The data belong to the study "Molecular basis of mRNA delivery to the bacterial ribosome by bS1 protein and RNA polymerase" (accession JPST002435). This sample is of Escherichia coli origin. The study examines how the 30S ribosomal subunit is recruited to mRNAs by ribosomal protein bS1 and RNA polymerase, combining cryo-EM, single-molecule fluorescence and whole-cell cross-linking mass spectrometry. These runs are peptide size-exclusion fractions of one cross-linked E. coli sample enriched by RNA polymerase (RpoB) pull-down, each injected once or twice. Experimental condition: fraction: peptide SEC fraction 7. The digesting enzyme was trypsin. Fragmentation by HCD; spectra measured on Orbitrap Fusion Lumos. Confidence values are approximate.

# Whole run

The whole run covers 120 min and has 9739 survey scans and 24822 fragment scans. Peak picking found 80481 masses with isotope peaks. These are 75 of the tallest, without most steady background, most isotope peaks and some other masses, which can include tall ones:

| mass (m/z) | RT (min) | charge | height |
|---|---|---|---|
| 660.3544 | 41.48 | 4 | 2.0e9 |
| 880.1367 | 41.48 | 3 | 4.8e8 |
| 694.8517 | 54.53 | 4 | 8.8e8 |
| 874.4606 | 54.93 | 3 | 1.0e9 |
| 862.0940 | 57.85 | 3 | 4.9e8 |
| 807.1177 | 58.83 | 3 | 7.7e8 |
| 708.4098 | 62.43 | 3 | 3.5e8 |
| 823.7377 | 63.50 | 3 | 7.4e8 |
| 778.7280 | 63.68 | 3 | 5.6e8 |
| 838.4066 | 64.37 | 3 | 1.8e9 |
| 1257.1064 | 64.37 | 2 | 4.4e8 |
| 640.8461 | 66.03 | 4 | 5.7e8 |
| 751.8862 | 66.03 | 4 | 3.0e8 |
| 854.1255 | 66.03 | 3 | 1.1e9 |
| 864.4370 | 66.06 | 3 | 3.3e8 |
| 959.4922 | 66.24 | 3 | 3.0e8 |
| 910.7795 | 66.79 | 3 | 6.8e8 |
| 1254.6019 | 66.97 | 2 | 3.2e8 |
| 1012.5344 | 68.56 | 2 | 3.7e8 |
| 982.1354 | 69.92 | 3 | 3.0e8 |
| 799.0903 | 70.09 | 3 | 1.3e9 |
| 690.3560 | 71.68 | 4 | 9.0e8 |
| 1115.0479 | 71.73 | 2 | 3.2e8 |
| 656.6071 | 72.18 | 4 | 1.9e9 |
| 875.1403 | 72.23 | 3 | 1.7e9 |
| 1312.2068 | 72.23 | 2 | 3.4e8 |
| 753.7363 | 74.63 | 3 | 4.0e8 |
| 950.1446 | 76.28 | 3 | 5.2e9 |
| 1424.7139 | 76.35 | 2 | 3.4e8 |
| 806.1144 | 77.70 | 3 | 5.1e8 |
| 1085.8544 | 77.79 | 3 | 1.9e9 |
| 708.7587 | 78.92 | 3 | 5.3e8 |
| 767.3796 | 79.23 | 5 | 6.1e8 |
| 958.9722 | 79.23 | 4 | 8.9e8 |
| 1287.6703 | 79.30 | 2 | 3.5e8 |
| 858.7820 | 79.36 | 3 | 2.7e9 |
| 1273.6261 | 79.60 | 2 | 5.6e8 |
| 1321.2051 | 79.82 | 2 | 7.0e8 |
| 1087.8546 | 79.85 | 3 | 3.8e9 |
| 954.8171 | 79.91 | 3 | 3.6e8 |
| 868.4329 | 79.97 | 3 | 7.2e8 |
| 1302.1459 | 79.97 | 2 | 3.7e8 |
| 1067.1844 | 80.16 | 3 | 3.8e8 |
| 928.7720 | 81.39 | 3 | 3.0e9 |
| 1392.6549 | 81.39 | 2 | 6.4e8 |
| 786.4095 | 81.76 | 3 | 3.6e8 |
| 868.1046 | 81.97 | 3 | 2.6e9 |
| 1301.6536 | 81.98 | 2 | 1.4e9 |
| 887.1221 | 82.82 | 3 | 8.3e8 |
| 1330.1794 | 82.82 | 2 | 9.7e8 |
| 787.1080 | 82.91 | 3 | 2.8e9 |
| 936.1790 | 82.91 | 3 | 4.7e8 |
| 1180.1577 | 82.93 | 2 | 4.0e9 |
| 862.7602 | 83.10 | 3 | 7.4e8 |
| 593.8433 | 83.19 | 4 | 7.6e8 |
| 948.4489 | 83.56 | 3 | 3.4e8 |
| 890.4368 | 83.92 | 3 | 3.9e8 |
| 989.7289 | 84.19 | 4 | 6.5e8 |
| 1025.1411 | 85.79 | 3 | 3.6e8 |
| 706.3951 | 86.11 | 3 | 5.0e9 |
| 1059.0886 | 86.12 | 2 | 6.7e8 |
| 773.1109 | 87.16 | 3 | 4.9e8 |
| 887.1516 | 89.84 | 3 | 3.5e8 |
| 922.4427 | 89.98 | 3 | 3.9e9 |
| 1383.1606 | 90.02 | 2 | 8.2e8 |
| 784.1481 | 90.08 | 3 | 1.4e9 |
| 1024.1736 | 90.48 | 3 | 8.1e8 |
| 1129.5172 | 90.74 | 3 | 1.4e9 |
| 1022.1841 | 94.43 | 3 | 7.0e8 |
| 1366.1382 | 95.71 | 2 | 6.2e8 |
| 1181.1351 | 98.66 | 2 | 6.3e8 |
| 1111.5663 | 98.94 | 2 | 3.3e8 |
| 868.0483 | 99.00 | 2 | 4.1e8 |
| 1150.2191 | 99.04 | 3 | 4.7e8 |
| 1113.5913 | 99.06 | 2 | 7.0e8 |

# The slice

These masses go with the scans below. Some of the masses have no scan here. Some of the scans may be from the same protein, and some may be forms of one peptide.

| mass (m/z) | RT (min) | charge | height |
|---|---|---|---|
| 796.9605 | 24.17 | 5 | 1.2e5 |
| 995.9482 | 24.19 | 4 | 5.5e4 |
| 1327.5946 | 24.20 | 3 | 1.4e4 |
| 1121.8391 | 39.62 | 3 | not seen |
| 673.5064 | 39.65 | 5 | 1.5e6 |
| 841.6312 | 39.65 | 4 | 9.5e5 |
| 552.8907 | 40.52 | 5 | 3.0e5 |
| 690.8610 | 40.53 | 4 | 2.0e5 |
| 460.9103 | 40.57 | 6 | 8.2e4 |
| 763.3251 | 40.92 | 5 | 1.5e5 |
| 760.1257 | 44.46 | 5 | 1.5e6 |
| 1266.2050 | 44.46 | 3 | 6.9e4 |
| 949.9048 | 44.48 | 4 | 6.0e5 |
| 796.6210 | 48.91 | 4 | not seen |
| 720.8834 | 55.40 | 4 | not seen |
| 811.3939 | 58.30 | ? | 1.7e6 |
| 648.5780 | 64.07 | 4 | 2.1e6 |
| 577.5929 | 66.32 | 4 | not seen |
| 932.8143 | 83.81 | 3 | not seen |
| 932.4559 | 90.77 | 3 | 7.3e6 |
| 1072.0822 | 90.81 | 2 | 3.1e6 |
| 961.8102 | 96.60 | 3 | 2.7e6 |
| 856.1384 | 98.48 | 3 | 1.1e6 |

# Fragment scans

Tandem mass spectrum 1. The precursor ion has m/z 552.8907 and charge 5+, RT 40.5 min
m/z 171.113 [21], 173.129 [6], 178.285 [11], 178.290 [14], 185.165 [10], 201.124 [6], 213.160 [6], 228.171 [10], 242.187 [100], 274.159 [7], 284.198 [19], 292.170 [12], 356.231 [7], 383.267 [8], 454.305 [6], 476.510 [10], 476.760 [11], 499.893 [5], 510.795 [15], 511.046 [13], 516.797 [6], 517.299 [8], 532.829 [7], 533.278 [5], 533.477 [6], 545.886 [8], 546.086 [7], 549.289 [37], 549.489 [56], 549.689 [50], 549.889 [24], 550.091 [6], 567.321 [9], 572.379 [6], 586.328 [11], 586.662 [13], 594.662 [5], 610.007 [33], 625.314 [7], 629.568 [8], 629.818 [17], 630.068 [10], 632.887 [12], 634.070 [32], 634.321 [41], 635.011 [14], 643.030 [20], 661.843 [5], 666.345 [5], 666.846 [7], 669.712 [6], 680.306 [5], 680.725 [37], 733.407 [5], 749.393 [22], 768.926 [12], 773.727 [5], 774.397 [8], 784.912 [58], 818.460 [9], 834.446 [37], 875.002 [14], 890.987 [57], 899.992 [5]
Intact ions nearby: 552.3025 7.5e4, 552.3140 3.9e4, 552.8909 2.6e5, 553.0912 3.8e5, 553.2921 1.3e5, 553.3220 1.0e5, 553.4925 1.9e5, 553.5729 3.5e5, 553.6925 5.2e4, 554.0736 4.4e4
Hits:
1. VKTNYDHPSAMDHSLLLEHLQALK 0.90
From: Uridine kinase (udk, P0A8F6)
Fragment matches:
* 242.187 = y2-18
* 549.489 = precursor-17^5
* 549.689 = precursor-17^5 isotope
* 549.289 = precursor-18^5
* 549.889 = precursor-17^5 2nd isotope
* 635.011 = y17^3
* 632.887 = y11^2
* 228.171 = b2
* 532.829 = y9^2
* 572.379 = y5
* 550.091 = precursor-17^5 3rd isotope
* 680.306 = b12^2

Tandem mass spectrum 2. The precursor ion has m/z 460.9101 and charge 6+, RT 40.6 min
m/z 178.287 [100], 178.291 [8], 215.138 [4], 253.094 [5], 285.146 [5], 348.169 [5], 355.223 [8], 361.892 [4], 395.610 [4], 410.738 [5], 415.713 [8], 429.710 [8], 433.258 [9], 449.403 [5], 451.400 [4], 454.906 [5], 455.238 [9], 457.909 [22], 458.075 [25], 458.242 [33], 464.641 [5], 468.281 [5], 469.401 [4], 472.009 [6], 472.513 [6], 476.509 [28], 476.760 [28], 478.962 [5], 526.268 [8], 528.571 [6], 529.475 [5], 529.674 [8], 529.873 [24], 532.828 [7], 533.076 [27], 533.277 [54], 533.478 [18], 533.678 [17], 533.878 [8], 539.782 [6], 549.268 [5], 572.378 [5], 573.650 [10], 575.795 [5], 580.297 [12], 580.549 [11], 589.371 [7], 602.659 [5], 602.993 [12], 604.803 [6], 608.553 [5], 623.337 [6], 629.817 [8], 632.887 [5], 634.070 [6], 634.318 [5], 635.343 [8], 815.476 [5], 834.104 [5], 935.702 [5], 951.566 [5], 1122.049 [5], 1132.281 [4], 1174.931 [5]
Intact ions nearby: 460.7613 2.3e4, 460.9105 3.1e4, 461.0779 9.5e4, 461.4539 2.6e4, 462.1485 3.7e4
Same neutral mass as scan 1, at another charge and at about the same time. Shared peaks include that scan's y5, y9^2 and y11^2.
Hits:
1. VKTNYDHPSAMDHSLLLEHLQALK 0.90
From: Uridine kinase (udk, P0A8F6)
Fragment matches:
* 458.242 = precursor-17^6 isotope
* 458.075 = precursor-17^6
* 457.909 = precursor-18^6
* 573.650 = y15^3
* 429.710 = b7^2
* 355.223 = y6^2
* 589.371 = y10^2
* 532.828 = y9^2
* 528.571 = b14^3
* 632.887 = y11^2
* 951.566 = y8
* 572.378 = y5
* 348.169 = b9^3
* 410.738 = y7-18^2
* 602.659 = y16^3

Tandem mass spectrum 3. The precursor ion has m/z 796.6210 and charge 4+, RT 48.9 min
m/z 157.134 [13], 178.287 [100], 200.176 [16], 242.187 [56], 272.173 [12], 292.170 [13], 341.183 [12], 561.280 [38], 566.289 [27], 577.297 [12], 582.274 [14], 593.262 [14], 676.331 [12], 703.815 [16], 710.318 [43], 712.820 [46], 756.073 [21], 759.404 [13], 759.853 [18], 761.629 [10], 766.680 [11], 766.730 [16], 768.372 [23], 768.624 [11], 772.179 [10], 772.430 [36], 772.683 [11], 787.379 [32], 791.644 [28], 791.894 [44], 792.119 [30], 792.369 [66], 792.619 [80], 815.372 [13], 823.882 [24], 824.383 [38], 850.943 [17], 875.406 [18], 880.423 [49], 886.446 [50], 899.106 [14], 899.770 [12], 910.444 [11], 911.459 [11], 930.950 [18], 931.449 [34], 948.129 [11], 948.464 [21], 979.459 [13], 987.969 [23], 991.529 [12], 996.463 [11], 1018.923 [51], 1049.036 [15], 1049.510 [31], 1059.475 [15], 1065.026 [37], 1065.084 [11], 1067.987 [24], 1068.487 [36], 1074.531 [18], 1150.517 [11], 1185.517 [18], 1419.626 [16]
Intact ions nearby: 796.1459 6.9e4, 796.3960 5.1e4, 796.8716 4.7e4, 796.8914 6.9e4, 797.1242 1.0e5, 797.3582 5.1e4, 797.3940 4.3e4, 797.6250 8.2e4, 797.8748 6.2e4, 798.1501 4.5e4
Hits:
1. (pyro)-QIHAQPEVYC(cam)NTLQVPHPSDHMWQER 0.99
From: L-amino acid N-acetyltransferase AaaT (aaaT, P46854)
Fragment matches:
* 792.619 = precursor-17^4 isotope
* 792.369 = precursor-17^4
* 886.446 = b8
* 880.423 = y14^2
* 712.820 = b12^2
* 710.318 = y11^2
* 561.280 = b5
* 824.383 = b14-18^2
* 1068.487 = y17^2 isotope
* 931.449 = b16^2
* 787.379 = b7
* 1049.510 = b9
* 792.119 = precursor-18^4
* 1067.987 = y17^2
* 823.882 = y13^2
* 987.969 = y16^2
* 1185.517 = y9
* 759.853 = y12^2
* 930.950 = y15^2
* 1419.626 = y11
* 703.815 = b12-18^2
* 1059.475 = y17-17^2
* 593.262 = y9^2
* 979.459 = y16-17^2
* 815.372 = y13-17^2

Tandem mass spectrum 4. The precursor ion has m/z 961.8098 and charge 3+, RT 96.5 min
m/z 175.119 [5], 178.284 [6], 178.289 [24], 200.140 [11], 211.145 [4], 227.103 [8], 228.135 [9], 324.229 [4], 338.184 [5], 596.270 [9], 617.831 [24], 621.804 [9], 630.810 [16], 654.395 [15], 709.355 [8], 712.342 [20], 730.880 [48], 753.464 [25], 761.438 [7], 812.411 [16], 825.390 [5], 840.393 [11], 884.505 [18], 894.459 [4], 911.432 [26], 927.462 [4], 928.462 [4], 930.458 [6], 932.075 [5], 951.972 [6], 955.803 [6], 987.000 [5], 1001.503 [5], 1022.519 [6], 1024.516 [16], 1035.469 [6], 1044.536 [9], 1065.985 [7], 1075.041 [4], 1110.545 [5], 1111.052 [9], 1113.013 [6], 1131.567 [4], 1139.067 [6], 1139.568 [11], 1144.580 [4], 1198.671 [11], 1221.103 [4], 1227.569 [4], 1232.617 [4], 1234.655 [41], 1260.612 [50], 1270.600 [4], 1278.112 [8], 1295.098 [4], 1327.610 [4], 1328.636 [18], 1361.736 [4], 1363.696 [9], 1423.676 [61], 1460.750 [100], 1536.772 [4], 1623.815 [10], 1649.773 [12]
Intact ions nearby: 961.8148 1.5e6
Hits:
1. RVDGLLVMC(cam)SEYPEPLLAMLEEYR 0.99
From: HTH-type transcriptional repressor PurR (purR, P0ACP8)
Fragment matches:
* 1460.750 = y12
* 1423.676 = b12
* 1260.612 = b11
* 730.880 = y12^2
* 1234.655 = y10
* 911.432 = y7
* 753.464 = b7
* 617.831 = y10^2
* 712.342 = b12^2
* 884.505 = b8
* 1024.516 = y8
* 812.411 = y13^2
* 630.810 = b11^2
* 654.395 = b6
* 1649.773 = b14
* 840.393 = y6
* 1623.815 = y13
* 596.270 = y4
* 1044.536 = b9
* 621.804 = b11-18^2
* 1363.696 = y11
* 709.355 = y5
* 227.103 = int. PE
* 1065.985 = y17^2
* 1022.519 = b18^2
* 955.803 = precursor-18^3
* 930.458 = b16^2
* 987.000 = b17^2
* 825.390 = b14^2
* 175.119 = y1
* 338.184 = y2
* 1232.617 = a11
* 324.229 = int. PLL
* 211.145 = int. PL
* 1144.580 = b20^2
* 1131.567 = b10

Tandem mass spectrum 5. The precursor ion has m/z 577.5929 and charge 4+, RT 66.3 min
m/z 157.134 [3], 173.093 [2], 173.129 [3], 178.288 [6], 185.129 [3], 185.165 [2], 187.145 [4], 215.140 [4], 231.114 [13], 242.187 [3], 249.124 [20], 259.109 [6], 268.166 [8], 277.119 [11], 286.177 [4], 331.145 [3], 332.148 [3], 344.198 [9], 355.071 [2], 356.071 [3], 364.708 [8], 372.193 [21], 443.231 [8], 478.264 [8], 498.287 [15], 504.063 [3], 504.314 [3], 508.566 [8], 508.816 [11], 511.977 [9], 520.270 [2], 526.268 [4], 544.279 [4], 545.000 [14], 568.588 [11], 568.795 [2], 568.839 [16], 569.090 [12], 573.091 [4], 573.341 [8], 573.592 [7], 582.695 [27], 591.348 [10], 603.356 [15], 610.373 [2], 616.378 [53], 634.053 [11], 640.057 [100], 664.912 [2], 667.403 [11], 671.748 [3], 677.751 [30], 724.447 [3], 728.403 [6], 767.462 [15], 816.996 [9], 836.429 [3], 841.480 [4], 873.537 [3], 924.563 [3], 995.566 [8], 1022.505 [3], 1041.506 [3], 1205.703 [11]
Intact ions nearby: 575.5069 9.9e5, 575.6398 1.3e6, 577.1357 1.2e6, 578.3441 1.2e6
Hits:
1. EFIATLVSIKPLPGLHLTTTR 0.99
From: Isochorismate synthase MenF (menF, P38051)
Fragment matches:
* 640.057 = y18^3
* 616.378 = y17^3
* 677.751 = y19^3
* 582.695 = y16^3
* 372.193 = b3-18
* 249.124 = a2
* 603.356 = y11^2
* 767.462 = y14^2
* 498.287 = y9^2
* 545.000 = y15^3
* 667.403 = y12^2
* 1205.703 = y11
* 277.119 = b2
* 508.816 = y19^4 isotope
* 591.348 = y5
* 816.996 = y15^2
* 511.977 = y14^3
* 995.566 = y9
* 478.264 = y4
* 364.708 = y6^2
* 268.166 = int. LPG
* 573.341 = precursor-17^4
* 508.566 = y19^4
* 443.231 = b4-18
* 573.592 = precursor-17^4 isotope
* 259.109 = b2-18
* 728.403 = y6
* 544.279 = b5-18
* 573.091 = precursor-18^4
* 215.140 = int. TL
* 187.145 = int. TL-28
* 286.177 = int. IAT
* 242.187 = int. IK
* 873.537 = y16^2
* 157.134 = int. IA-28
* 185.129 = int. IA
* 173.093 = int. AT

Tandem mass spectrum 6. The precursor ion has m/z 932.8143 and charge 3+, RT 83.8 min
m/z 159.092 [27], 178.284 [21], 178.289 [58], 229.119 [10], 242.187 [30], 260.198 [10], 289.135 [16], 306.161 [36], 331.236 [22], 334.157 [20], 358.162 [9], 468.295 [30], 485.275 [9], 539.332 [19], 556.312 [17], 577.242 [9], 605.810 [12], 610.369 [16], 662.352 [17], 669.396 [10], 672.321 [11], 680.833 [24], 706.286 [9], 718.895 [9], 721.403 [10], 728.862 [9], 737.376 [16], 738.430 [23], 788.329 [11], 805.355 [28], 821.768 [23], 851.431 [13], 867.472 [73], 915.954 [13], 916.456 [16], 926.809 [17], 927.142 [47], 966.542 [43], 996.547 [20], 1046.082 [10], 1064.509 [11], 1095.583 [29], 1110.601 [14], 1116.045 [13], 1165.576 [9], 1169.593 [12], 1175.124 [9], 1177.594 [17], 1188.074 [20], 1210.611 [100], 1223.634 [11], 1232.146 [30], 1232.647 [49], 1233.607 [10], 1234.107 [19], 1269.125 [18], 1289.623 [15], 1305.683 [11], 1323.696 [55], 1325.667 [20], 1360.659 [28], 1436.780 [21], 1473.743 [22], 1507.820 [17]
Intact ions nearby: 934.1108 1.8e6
Hits:
1. WFNEEVKENLALLDEVEQAAHALK 0.99
From: UPF0231 protein YacL (yacL, P0A8E6)
Fragment matches:
* 1210.611 = y11
* 867.472 = y8
* 1323.696 = y12
* 1232.647 = y22^2 isotope
* 927.142 = precursor-17^3
* 966.542 = y9
* 306.161 = a2
* 242.187 = y2-18
* 468.295 = y4
* 1232.146 = y22^2
* 1095.583 = y10
* 1360.659 = b11
* 805.355 = b6
* 159.092 = W immonium
* 680.833 = b11^2
* 738.430 = y7
* 821.768 = y22^3
* 1473.743 = b12
* 331.236 = y3
* 1436.780 = y13
* 1325.667 = b23^2
* 996.547 = y18^2
* 334.157 = b2
* 1234.107 = b21^2 isotope
* 539.332 = y5
* 1269.125 = b22^2
* 662.352 = y12^2
* 1507.820 = y14
* 926.809 = precursor-18^3
* 610.369 = y6
* 737.376 = b12^2
* 916.456 = b15^2 isotope
* 1289.623 = b10
* 1110.601 = y20^2
* 851.431 = b14^2
* 915.954 = b15^2
* 605.810 = y11^2
* 1223.634 = y22-17^2
* 1305.683 = y23^2
* 788.329 = b6-17
* 672.321 = b11-17^2
* 721.403 = y7-17
* 229.119 = int. EV
* 1046.082 = y19^2
* 260.198 = y2
* 1233.607 = b21^2
* 706.286 = b5
* 1175.124 = y21^2
* 718.895 = y13^2
* 485.275 = int. KENL
* 358.162 = int. EEV
* 728.862 = b12-17^2
* 577.242 = b4

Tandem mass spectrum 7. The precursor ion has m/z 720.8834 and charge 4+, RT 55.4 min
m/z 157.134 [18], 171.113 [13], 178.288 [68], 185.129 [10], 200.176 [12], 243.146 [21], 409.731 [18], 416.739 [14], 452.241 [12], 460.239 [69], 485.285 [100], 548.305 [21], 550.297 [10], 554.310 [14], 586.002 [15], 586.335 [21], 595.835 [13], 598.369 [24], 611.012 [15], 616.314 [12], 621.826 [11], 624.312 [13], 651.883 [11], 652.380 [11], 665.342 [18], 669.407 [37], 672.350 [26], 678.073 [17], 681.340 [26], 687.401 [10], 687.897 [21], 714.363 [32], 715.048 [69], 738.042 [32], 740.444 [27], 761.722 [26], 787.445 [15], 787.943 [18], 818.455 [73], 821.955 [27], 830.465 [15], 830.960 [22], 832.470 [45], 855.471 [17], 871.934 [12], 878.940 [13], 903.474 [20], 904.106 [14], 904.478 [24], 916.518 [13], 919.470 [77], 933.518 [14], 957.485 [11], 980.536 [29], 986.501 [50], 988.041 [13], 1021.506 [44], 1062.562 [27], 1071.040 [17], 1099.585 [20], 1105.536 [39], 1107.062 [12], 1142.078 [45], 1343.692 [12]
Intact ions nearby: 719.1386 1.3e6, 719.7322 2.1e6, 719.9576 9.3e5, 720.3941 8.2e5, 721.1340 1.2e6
Hits:
1. AAQQVATLHGGKFPETFEEVAALPGVGR 0.60
From: Adenine DNA glycosylase (mutY, P17802), if the peptide is right
Fragment matches:
* 485.285 = y5
* 1142.078 = b22^2
* 1021.506 = b19^2
* 669.407 = y7
* 738.042 = b21^3
* 714.363 = b20^3
* 740.444 = y8
* 761.722 = b22^3
* 681.340 = b19^3
* 598.369 = y6
* 243.146 = y5^2
* 903.474 = b9-17
* 1071.040 = b20^2
* 452.241 = b9-17^2
* 652.380 = y7-17

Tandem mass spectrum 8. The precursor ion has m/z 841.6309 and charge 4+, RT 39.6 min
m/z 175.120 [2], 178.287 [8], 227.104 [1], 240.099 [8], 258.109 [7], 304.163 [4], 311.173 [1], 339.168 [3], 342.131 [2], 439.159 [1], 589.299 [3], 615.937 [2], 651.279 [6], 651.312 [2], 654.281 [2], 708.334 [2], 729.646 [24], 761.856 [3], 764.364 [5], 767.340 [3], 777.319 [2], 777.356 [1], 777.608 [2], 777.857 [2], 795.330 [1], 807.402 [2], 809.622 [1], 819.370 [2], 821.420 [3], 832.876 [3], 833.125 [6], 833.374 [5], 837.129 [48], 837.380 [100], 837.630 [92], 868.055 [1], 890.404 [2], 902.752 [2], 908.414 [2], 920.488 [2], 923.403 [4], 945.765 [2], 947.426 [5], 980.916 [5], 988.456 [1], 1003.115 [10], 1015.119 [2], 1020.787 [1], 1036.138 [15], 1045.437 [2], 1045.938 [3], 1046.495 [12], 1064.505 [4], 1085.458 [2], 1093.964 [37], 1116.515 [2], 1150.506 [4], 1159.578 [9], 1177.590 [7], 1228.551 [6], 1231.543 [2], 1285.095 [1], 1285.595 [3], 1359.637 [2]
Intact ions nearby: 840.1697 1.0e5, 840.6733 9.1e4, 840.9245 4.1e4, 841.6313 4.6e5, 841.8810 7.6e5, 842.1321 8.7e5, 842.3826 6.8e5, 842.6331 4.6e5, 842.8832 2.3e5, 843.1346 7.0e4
Hits:
1. EQVGDEHIGVIPEDC(cam)YYKDQSHLSMEER 0.99
From: Uridine kinase (udk, P0A8F6)
Fragment matches:
* 837.380 = precursor-17^4
* 837.630 = precursor-17^4 isotope
* 837.129 = precursor-18^4
* 1093.964 = y17^2
* 729.646 = y17^3
* 1036.138 = y26^3
* 1046.495 = b10-18
* 1003.115 = y25^3
* 1159.578 = b11-18
* 240.099 = b2-18
* 258.109 = b2
* 1177.590 = b11
* 651.279 = y5
* 1228.551 = y20^2
* 980.916 = y15^2
* 947.426 = b9-18
* 764.364 = y6
* 304.163 = y2
* 923.403 = y14^2
* 1064.505 = b10
* 1150.506 = y18^2
* 1045.938 = y16^2 isotope
* 767.340 = y18^3
* 761.856 = y12^2
* 589.299 = b11^2
* 339.168 = b3-18
* 1285.595 = y21^2 isotope
* 945.765 = y23^3
* 777.319 = b7-18
* 1231.543 = y10
* 1045.437 = y16^2
* 615.937 = y14^3
* 777.857 = y26^4 2nd isotope
* 777.608 = y26^4 isotope
* 890.404 = b8-18
* 1085.458 = y17-17^2
* 654.281 = y15^3
* 175.120 = y1
* 1359.637 = y11
* 902.752 = y22^3
* 1116.515 = y9
* 908.414 = b8
* 342.131 = int. PED
* 819.370 = y20^3
* 227.104 = int. PE
* 795.330 = b7
* 777.356 = y26^4
* 439.159 = int. GDEH
* 1285.095 = y21^2
* 1020.787 = b26^3
* 988.456 = y8

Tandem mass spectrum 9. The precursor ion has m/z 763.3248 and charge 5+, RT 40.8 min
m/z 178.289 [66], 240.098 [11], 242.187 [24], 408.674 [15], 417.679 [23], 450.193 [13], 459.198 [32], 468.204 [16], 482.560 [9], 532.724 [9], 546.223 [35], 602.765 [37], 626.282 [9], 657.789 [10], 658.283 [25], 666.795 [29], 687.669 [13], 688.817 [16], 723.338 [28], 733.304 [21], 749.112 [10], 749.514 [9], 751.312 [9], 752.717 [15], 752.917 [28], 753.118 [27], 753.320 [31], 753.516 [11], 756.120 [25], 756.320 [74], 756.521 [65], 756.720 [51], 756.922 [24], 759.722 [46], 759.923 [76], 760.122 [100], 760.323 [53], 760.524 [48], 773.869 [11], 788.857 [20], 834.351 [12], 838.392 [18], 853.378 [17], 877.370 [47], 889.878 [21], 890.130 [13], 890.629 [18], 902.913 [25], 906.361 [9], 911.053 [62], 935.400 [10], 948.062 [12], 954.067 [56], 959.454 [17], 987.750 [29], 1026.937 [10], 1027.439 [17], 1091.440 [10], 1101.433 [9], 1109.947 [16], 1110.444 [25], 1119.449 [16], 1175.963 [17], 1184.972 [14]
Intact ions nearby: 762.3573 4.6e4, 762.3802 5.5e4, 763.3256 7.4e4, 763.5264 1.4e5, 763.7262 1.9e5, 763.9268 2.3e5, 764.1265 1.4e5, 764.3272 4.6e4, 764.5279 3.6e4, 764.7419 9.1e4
Hits:
1. EQGHQGNTTETGGYHYSMEEMLQLGQHC(cam)SM(ox)AER 0.90
From: Ribonuclease R (rnr, P21499)
Fragment matches:
* 760.122 = precursor-17^5 isotope
* 759.923 = precursor-17^5
* 911.053 = y23^3
* 954.067 = y24^3
* 760.323 = precursor-17^5 2nd isotope
* 760.524 = precursor-17^5 3rd isotope
* 877.370 = y22^3
* 759.722 = precursor-18^5
* 602.765 = y10^2
* 546.223 = y9^2
* 666.795 = y11^2
* 987.750 = y25^3
* 723.338 = y12^2
* 658.283 = y11-17^2
* 1110.444 = b20-17^2
* 417.679 = b8-18^2
* 733.304 = b7-18
* 788.857 = y13^2
* 853.378 = y14^2
* 1175.963 = b21-17^2
* 1027.439 = y9-64
* 468.204 = b9-18^2
* 1109.947 = b20-18^2
* 834.351 = b8-18
* 240.098 = b2-18
* 1026.937 = y17^2
* 657.789 = y11-18^2
* 1091.440 = y9
* 935.400 = b9-18
* 906.361 = y7
* 751.312 = b7
* 482.560 = y12^3
* 532.724 = b10-18^2

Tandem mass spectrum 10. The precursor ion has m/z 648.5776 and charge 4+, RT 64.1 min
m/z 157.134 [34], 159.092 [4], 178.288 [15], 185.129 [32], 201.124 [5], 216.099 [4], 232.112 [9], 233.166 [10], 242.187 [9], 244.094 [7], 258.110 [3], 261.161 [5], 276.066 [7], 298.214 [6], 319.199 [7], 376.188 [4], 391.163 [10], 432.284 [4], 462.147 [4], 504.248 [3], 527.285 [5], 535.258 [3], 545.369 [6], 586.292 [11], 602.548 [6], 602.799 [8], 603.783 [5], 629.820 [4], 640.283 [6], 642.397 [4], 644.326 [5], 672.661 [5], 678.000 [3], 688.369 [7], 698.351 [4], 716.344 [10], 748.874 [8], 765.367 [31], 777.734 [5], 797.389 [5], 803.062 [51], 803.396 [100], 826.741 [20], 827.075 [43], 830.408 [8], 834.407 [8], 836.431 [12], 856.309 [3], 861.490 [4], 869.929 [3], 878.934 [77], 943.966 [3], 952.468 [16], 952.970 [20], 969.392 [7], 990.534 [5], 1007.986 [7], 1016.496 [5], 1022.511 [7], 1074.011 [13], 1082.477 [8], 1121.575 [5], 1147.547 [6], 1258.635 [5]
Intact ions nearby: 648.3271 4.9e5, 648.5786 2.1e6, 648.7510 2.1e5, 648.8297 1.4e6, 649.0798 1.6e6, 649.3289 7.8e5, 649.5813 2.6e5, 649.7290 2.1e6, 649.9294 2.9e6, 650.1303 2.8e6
Hits:
1. LALFDQFPYTHHMEC(cam)GVLLTAK 0.99
From: tRNA/tmRNA (uracil-C(5))-methyltransferase (trmA, Q8X723)
Fragment matches:
* 803.396 = y20^3 isotope
* 878.934 = y15^2
* 803.062 = y20^3
* 827.075 = y21^3 isotope
* 157.134 = a2
* 185.129 = b2
* 765.367 = y19^3
* 826.741 = y21^3
* 952.970 = y16^2 isotope
* 952.468 = y16^2
* 1074.011 = y18^2
* 586.292 = y15^3
* 233.166 = int. LF-28
* 716.344 = y18^3
* 391.163 = int. FDQ
* 748.874 = y13^2
* 602.799 = y20^4 isotope
* 830.408 = y14^2
* 319.199 = y3
* 1007.986 = y17-17^2
* 688.369 = b6
* 244.094 = int. DQ
* 602.548 = y20^4
* 545.369 = y5
* 298.214 = b3
* 1147.547 = y19^2
* 261.161 = int. LF
* 1258.635 = y11
* 1121.575 = y10
* 201.124 = y2-17
* 990.534 = y9
* 644.326 = precursor-17^4
* 1016.496 = y17^2
* 216.099 = int. DQ-28
* 861.490 = y8
* 432.284 = y4
* 698.351 = y12^2
* 376.188 = int. LFD
* 629.820 = y11^2
* 504.248 = int. LFDQ
* 869.929 = y15-18^2
* 678.000 = y17^3

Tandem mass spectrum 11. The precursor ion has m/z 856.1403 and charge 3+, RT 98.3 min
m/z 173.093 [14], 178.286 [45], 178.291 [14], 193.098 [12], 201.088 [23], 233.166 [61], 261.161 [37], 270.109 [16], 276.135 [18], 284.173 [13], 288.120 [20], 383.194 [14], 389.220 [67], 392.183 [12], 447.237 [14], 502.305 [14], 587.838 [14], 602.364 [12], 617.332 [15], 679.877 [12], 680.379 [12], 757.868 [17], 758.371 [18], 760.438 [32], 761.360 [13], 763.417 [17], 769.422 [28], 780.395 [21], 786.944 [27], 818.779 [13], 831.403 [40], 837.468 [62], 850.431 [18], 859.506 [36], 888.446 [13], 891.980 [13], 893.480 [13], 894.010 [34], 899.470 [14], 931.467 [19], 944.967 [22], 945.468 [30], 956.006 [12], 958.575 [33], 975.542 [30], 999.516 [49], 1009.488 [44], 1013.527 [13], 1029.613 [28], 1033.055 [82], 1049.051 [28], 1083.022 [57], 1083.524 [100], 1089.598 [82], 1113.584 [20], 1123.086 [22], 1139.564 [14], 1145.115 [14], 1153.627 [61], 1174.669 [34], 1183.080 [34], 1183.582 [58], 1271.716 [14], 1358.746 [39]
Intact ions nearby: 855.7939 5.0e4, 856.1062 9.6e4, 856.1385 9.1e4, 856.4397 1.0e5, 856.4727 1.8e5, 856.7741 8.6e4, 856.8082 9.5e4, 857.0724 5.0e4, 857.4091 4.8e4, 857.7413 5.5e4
Hits:
1. LFQIDYLTTLSNQAVVSLLYHK 0.99
From: tRNA/tmRNA (uracil-C(5))-methyltransferase (trmA, Q8X723)
Fragment matches:
* 1033.055 = y18^2
* 1089.598 = y19^2
* 389.220 = b3
* 837.468 = y15^2
* 233.166 = a2
* 1153.627 = y20^2
* 1358.746 = y12
* 261.161 = b2
* 859.506 = y7
* 894.010 = y16^2
* 958.575 = y8
* 760.438 = y6
* 975.542 = y17^2
* 1029.613 = y9
* 769.422 = y20^3
* 786.944 = y14^2
* 780.395 = b6
* 276.135 = int. FQ
* 617.332 = b5
* 1145.115 = y20-17^2
* 502.305 = b4
* 447.237 = y3
* 1271.716 = y11
* 284.173 = y2
* 893.480 = b7
* 392.183 = int. IDY
* 680.379 = y12^2 isotope
* 679.877 = y12^2

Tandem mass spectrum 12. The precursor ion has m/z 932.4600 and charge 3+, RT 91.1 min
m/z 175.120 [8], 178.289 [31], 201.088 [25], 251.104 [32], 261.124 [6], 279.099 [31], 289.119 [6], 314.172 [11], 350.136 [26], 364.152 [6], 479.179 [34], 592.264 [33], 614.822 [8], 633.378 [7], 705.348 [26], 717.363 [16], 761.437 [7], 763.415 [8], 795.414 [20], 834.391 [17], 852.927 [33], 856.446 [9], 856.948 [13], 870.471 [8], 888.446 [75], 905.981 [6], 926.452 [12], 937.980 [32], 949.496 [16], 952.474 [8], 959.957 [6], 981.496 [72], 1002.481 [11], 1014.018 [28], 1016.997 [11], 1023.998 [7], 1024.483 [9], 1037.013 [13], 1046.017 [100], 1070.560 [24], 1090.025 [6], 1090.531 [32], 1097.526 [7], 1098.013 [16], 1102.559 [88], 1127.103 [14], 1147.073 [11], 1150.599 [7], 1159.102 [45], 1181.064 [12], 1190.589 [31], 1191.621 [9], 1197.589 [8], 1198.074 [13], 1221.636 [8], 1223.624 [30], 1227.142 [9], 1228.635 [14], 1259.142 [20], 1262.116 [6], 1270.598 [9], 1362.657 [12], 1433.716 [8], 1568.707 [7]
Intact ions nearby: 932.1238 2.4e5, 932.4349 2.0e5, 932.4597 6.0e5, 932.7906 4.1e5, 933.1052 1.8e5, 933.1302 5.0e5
Hits:
1. DYAELLESVADRPDAEM(ox)LQTMLLR 0.99
From: Ribonuclease R (rnr, P21499)
Fragment matches:
* 1046.017 = y18^2
* 1102.559 = y19^2
* 888.446 = y15^2
* 981.496 = y17^2
* 1159.102 = y20^2
* 479.179 = b4
* 852.927 = y14^2
* 592.264 = b5
* 251.104 = a2
* 937.980 = y16^2
* 279.099 = b2
* 1223.624 = y21^2
* 1014.018 = y18-64^2
* 350.136 = b3
* 705.348 = b6
* 201.088 = int. AE
* 1070.560 = y19-64^2
* 1259.142 = y22^2
* 795.414 = y13^2
* 834.391 = b7
* 949.496 = y17-64^2
* 717.363 = y12^2
* 1127.103 = y20-64^2
* 1037.013 = y18-18^2
* 856.948 = y15-64^2 isotope
* 1362.657 = b12
* 926.452 = precursor-18^3
* 1002.481 = b9-18
* 314.172 = int. AEL
* 1191.621 = y21-64^2
* 1227.142 = y22-64^2
* 856.446 = y15-64^2
* 763.415 = y13-64^2
* 175.120 = y1
* 1433.716 = y12
* 1221.636 = y10
* 1150.599 = y9
* 633.378 = y5
* 761.437 = y6
* 905.981 = y16-64^2
* 364.152 = int. YAE

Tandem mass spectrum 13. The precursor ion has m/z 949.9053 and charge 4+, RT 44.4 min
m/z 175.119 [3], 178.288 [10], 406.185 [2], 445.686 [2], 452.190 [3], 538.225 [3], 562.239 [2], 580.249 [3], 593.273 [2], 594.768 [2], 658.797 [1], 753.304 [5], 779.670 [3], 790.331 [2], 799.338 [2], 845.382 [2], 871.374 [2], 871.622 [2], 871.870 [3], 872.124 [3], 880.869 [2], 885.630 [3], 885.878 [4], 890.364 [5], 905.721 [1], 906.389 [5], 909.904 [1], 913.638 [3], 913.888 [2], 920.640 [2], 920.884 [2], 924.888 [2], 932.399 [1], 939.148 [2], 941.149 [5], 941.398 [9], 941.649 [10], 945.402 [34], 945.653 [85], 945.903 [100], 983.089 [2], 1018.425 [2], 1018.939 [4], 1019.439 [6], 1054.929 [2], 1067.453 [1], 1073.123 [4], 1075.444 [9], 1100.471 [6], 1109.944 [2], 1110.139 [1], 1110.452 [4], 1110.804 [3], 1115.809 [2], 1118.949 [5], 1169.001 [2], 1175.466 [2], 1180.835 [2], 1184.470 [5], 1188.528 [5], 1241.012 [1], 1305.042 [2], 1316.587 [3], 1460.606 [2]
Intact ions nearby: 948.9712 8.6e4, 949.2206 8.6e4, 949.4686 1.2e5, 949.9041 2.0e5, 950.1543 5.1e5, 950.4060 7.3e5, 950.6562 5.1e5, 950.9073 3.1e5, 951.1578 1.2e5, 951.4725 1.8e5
Compared with scan 9, the neutral mass is about 16.00 Da lighter. Moved by the same mass, divided by the ion's charge: that scan's y7 to 890.364, y9 to 1075.444, y9^2 to 538.225, y10^2 to 594.768, y11^2 to 658.797.
Hits:
1. EQGHQGNTTETGGYHYSMEEMLQLGQHC(cam)SMAER 0.99
From: Ribonuclease R (rnr, P21499)
Fragment matches:
* 945.903 = precursor-17^4 isotope
* 945.653 = precursor-17^4
* 945.402 = precursor-18^4
* 1075.444 = y9
* 1100.471 = y18^2
* 1019.439 = y17^2 isotope
* 1188.528 = y10
* 753.304 = y6
* 890.364 = y7
* 1184.470 = b21^2
* 1118.949 = b20^2
* 1073.123 = y28^3
* 1018.939 = y17^2
* 1110.452 = b20-18^2 isotope
* 885.878 = y31^4 isotope
* 871.870 = b16-18^2
* 538.225 = y9^2
* 580.249 = b5
* 175.119 = y1
* 1316.587 = y11
* 452.190 = b4
* 779.670 = y19^3
* 885.630 = y31^4
* 1109.944 = b20-18^2
* 799.338 = b15^2
* 1115.809 = y29^3
* 594.768 = y10^2
* 1018.425 = y8
* 562.239 = b5-18
* 871.374 = y30^4
* 1460.606 = b14
* 845.382 = y14^2
* 1169.001 = y19^2
* 1305.042 = b23^2
* 593.273 = y5
* 880.869 = b16^2
* 445.686 = y7^2
* 1175.466 = b21-18^2
* 790.331 = b15-18^2
* 871.622 = y30^4 isotope
* 905.721 = y23^3
* 1241.012 = b22^2
* 658.797 = y11^2
* 909.904 = y15^2

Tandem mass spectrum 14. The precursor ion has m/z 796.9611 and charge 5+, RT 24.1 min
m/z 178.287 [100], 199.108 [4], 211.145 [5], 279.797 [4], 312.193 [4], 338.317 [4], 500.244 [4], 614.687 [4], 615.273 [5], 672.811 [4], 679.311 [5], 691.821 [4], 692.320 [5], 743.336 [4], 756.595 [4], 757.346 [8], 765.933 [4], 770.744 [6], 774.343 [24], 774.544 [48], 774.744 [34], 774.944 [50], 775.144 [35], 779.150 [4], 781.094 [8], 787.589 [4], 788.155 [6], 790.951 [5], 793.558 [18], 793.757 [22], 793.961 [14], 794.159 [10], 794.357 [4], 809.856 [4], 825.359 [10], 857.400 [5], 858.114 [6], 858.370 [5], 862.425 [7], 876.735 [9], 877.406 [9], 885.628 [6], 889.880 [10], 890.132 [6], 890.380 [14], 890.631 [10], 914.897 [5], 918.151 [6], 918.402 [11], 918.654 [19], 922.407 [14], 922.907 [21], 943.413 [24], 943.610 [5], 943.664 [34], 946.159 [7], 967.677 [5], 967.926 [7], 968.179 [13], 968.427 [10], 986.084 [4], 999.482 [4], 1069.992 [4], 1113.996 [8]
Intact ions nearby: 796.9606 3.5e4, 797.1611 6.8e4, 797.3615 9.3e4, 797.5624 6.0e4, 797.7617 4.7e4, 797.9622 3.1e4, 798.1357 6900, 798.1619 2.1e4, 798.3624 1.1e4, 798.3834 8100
Hits:
1. IPTLEEC(cam)DVC(cam)HGSGAKPGTQPQTC(cam)PTC(cam)HGSGQVQMR 0.90
From: Chaperone protein DnaJ (dnaJ, Q8XA65)
Fragment matches:
* 774.944 = y35^5 3rd isotope
* 774.544 = y35^5 isotope
* 774.744 = y35^5 2nd isotope
* 774.343 = y35^5
* 793.757 = precursor-17^5 isotope
* 922.907 = y16^2 isotope
* 793.558 = precursor-17^5
* 922.407 = y16^2
* 793.961 = precursor-17^5 2nd isotope
* 794.159 = precursor-17^5 3rd isotope
* 1113.996 = y20^2
* 862.425 = y8
* 857.400 = y24^3
* 679.311 = y12^2
* 211.145 = b2
* 615.273 = y16^3
* 312.193 = b3
* 999.482 = y9
* 809.856 = y14^2
* 500.244 = y9^2

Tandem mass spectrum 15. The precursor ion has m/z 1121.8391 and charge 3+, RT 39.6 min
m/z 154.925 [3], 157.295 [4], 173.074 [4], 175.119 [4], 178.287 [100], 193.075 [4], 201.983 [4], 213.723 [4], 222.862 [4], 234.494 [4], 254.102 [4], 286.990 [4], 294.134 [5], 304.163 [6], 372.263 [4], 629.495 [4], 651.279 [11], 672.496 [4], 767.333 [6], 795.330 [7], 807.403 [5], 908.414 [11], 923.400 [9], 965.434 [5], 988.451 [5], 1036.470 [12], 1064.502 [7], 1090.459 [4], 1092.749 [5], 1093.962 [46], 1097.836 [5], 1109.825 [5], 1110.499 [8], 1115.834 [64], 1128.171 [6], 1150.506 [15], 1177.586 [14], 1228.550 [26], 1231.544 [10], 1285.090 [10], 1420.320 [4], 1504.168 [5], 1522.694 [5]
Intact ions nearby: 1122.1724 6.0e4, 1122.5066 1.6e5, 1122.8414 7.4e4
Same neutral mass as scan 8, in a different charge state and at about the same time. Shared peaks include scan 8's y5, y8, y10, y14^2, y17^2, y18^2, y20^2 and y21^2.
Hits:
1. EQVGDEHIGVIPEDC(cam)YYKDQSHLSMEER 0.90
From: Uridine kinase (udk, P0A8F6)
Fragment matches:
* 1115.834 = precursor-18^3
* 1093.962 = y17^2
* 1228.550 = y20^2
* 1150.506 = y18^2
* 1177.586 = b11
* 908.414 = b8
* 651.279 = y5
* 1285.090 = y21^2
* 1231.544 = y10
* 923.400 = y14^2
* 1064.502 = b10
* 795.330 = b7
* 767.333 = a7
* 304.163 = y2
* 988.451 = y8
* 965.434 = b9
* 1504.168 = y25^2
* 1522.694 = y12
* 175.119 = y1

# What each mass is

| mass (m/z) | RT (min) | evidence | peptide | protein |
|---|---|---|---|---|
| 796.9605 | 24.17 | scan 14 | IPTLEEC(cam)DVC(cam)HGSGAKPGTQPQTC(cam)PTC(cam)HGSGQVQMR | dnaJ |
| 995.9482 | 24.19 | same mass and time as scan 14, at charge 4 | IPTLEEC(cam)DVC(cam)HGSGAKPGTQPQTC(cam)PTC(cam)HGSGQVQMR | dnaJ |
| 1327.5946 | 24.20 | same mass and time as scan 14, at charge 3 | IPTLEEC(cam)DVC(cam)HGSGAKPGTQPQTC(cam)PTC(cam)HGSGQVQMR | dnaJ |
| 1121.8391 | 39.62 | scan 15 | EQVGDEHIGVIPEDC(cam)YYKDQSHLSMEER | udk |
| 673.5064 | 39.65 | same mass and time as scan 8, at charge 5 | EQVGDEHIGVIPEDC(cam)YYKDQSHLSMEER | udk |
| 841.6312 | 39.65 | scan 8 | EQVGDEHIGVIPEDC(cam)YYKDQSHLSMEER | udk |
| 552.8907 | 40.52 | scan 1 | VKTNYDHPSAMDHSLLLEHLQALK | udk |
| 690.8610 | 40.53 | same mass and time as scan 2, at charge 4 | VKTNYDHPSAMDHSLLLEHLQALK | udk |
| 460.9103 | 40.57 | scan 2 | VKTNYDHPSAMDHSLLLEHLQALK | udk |
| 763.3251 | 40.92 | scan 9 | EQGHQGNTTETGGYHYSMEEMLQLGQHC(cam)SM(ox)AER | rnr |
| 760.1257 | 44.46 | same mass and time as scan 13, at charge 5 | EQGHQGNTTETGGYHYSMEEMLQLGQHC(cam)SMAER | rnr |
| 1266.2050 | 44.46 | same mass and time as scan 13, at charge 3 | EQGHQGNTTETGGYHYSMEEMLQLGQHC(cam)SMAER | rnr |
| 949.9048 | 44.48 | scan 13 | EQGHQGNTTETGGYHYSMEEMLQLGQHC(cam)SMAER | rnr |
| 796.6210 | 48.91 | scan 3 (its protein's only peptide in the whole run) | (pyro)-QIHAQPEVYC(cam)NTLQVPHPSDHMWQER | aaaT (rests on one peptide) |
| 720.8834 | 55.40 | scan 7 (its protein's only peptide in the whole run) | AAQQVATLHGGKFPETFEEVAALPGVGR (uncertain) | mutY, if the peptide is right (rests on one peptide) |
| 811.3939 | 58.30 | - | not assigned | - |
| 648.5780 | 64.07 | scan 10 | LALFDQFPYTHHMEC(cam)GVLLTAK | trmA |
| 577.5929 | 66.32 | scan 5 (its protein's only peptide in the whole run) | EFIATLVSIKPLPGLHLTTTR | menF (rests on one peptide) |
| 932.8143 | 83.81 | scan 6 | WFNEEVKENLALLDEVEQAAHALK | yacL |
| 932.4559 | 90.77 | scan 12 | DYAELLESVADRPDAEM(ox)LQTMLLR | rnr |
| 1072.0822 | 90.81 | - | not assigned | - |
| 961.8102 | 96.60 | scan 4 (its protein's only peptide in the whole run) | RVDGLLVMC(cam)SEYPEPLLAMLEEYR | purR (rests on one peptide) |
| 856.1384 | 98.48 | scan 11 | LFQIDYLTTLSNQAVVSLLYHK | trmA |

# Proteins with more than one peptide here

- Scans 1, 2, 8 and 15: 2 peptides of Uridine kinase (udk, P0A8F6). These scans cover residues 34-85 of its 213 residues.
- Scans 9, 12 and 13: 2 peptides of Ribonuclease R (rnr, P21499). These scans cover residues 518-541 and 589-621 of its 813 residues.
- Scans 10 and 11: 2 peptides of tRNA/tmRNA (uracil-C(5))-methyltransferase (trmA, Q8X723). These scans cover residues 105-126 and 345-366 of its 366 residues.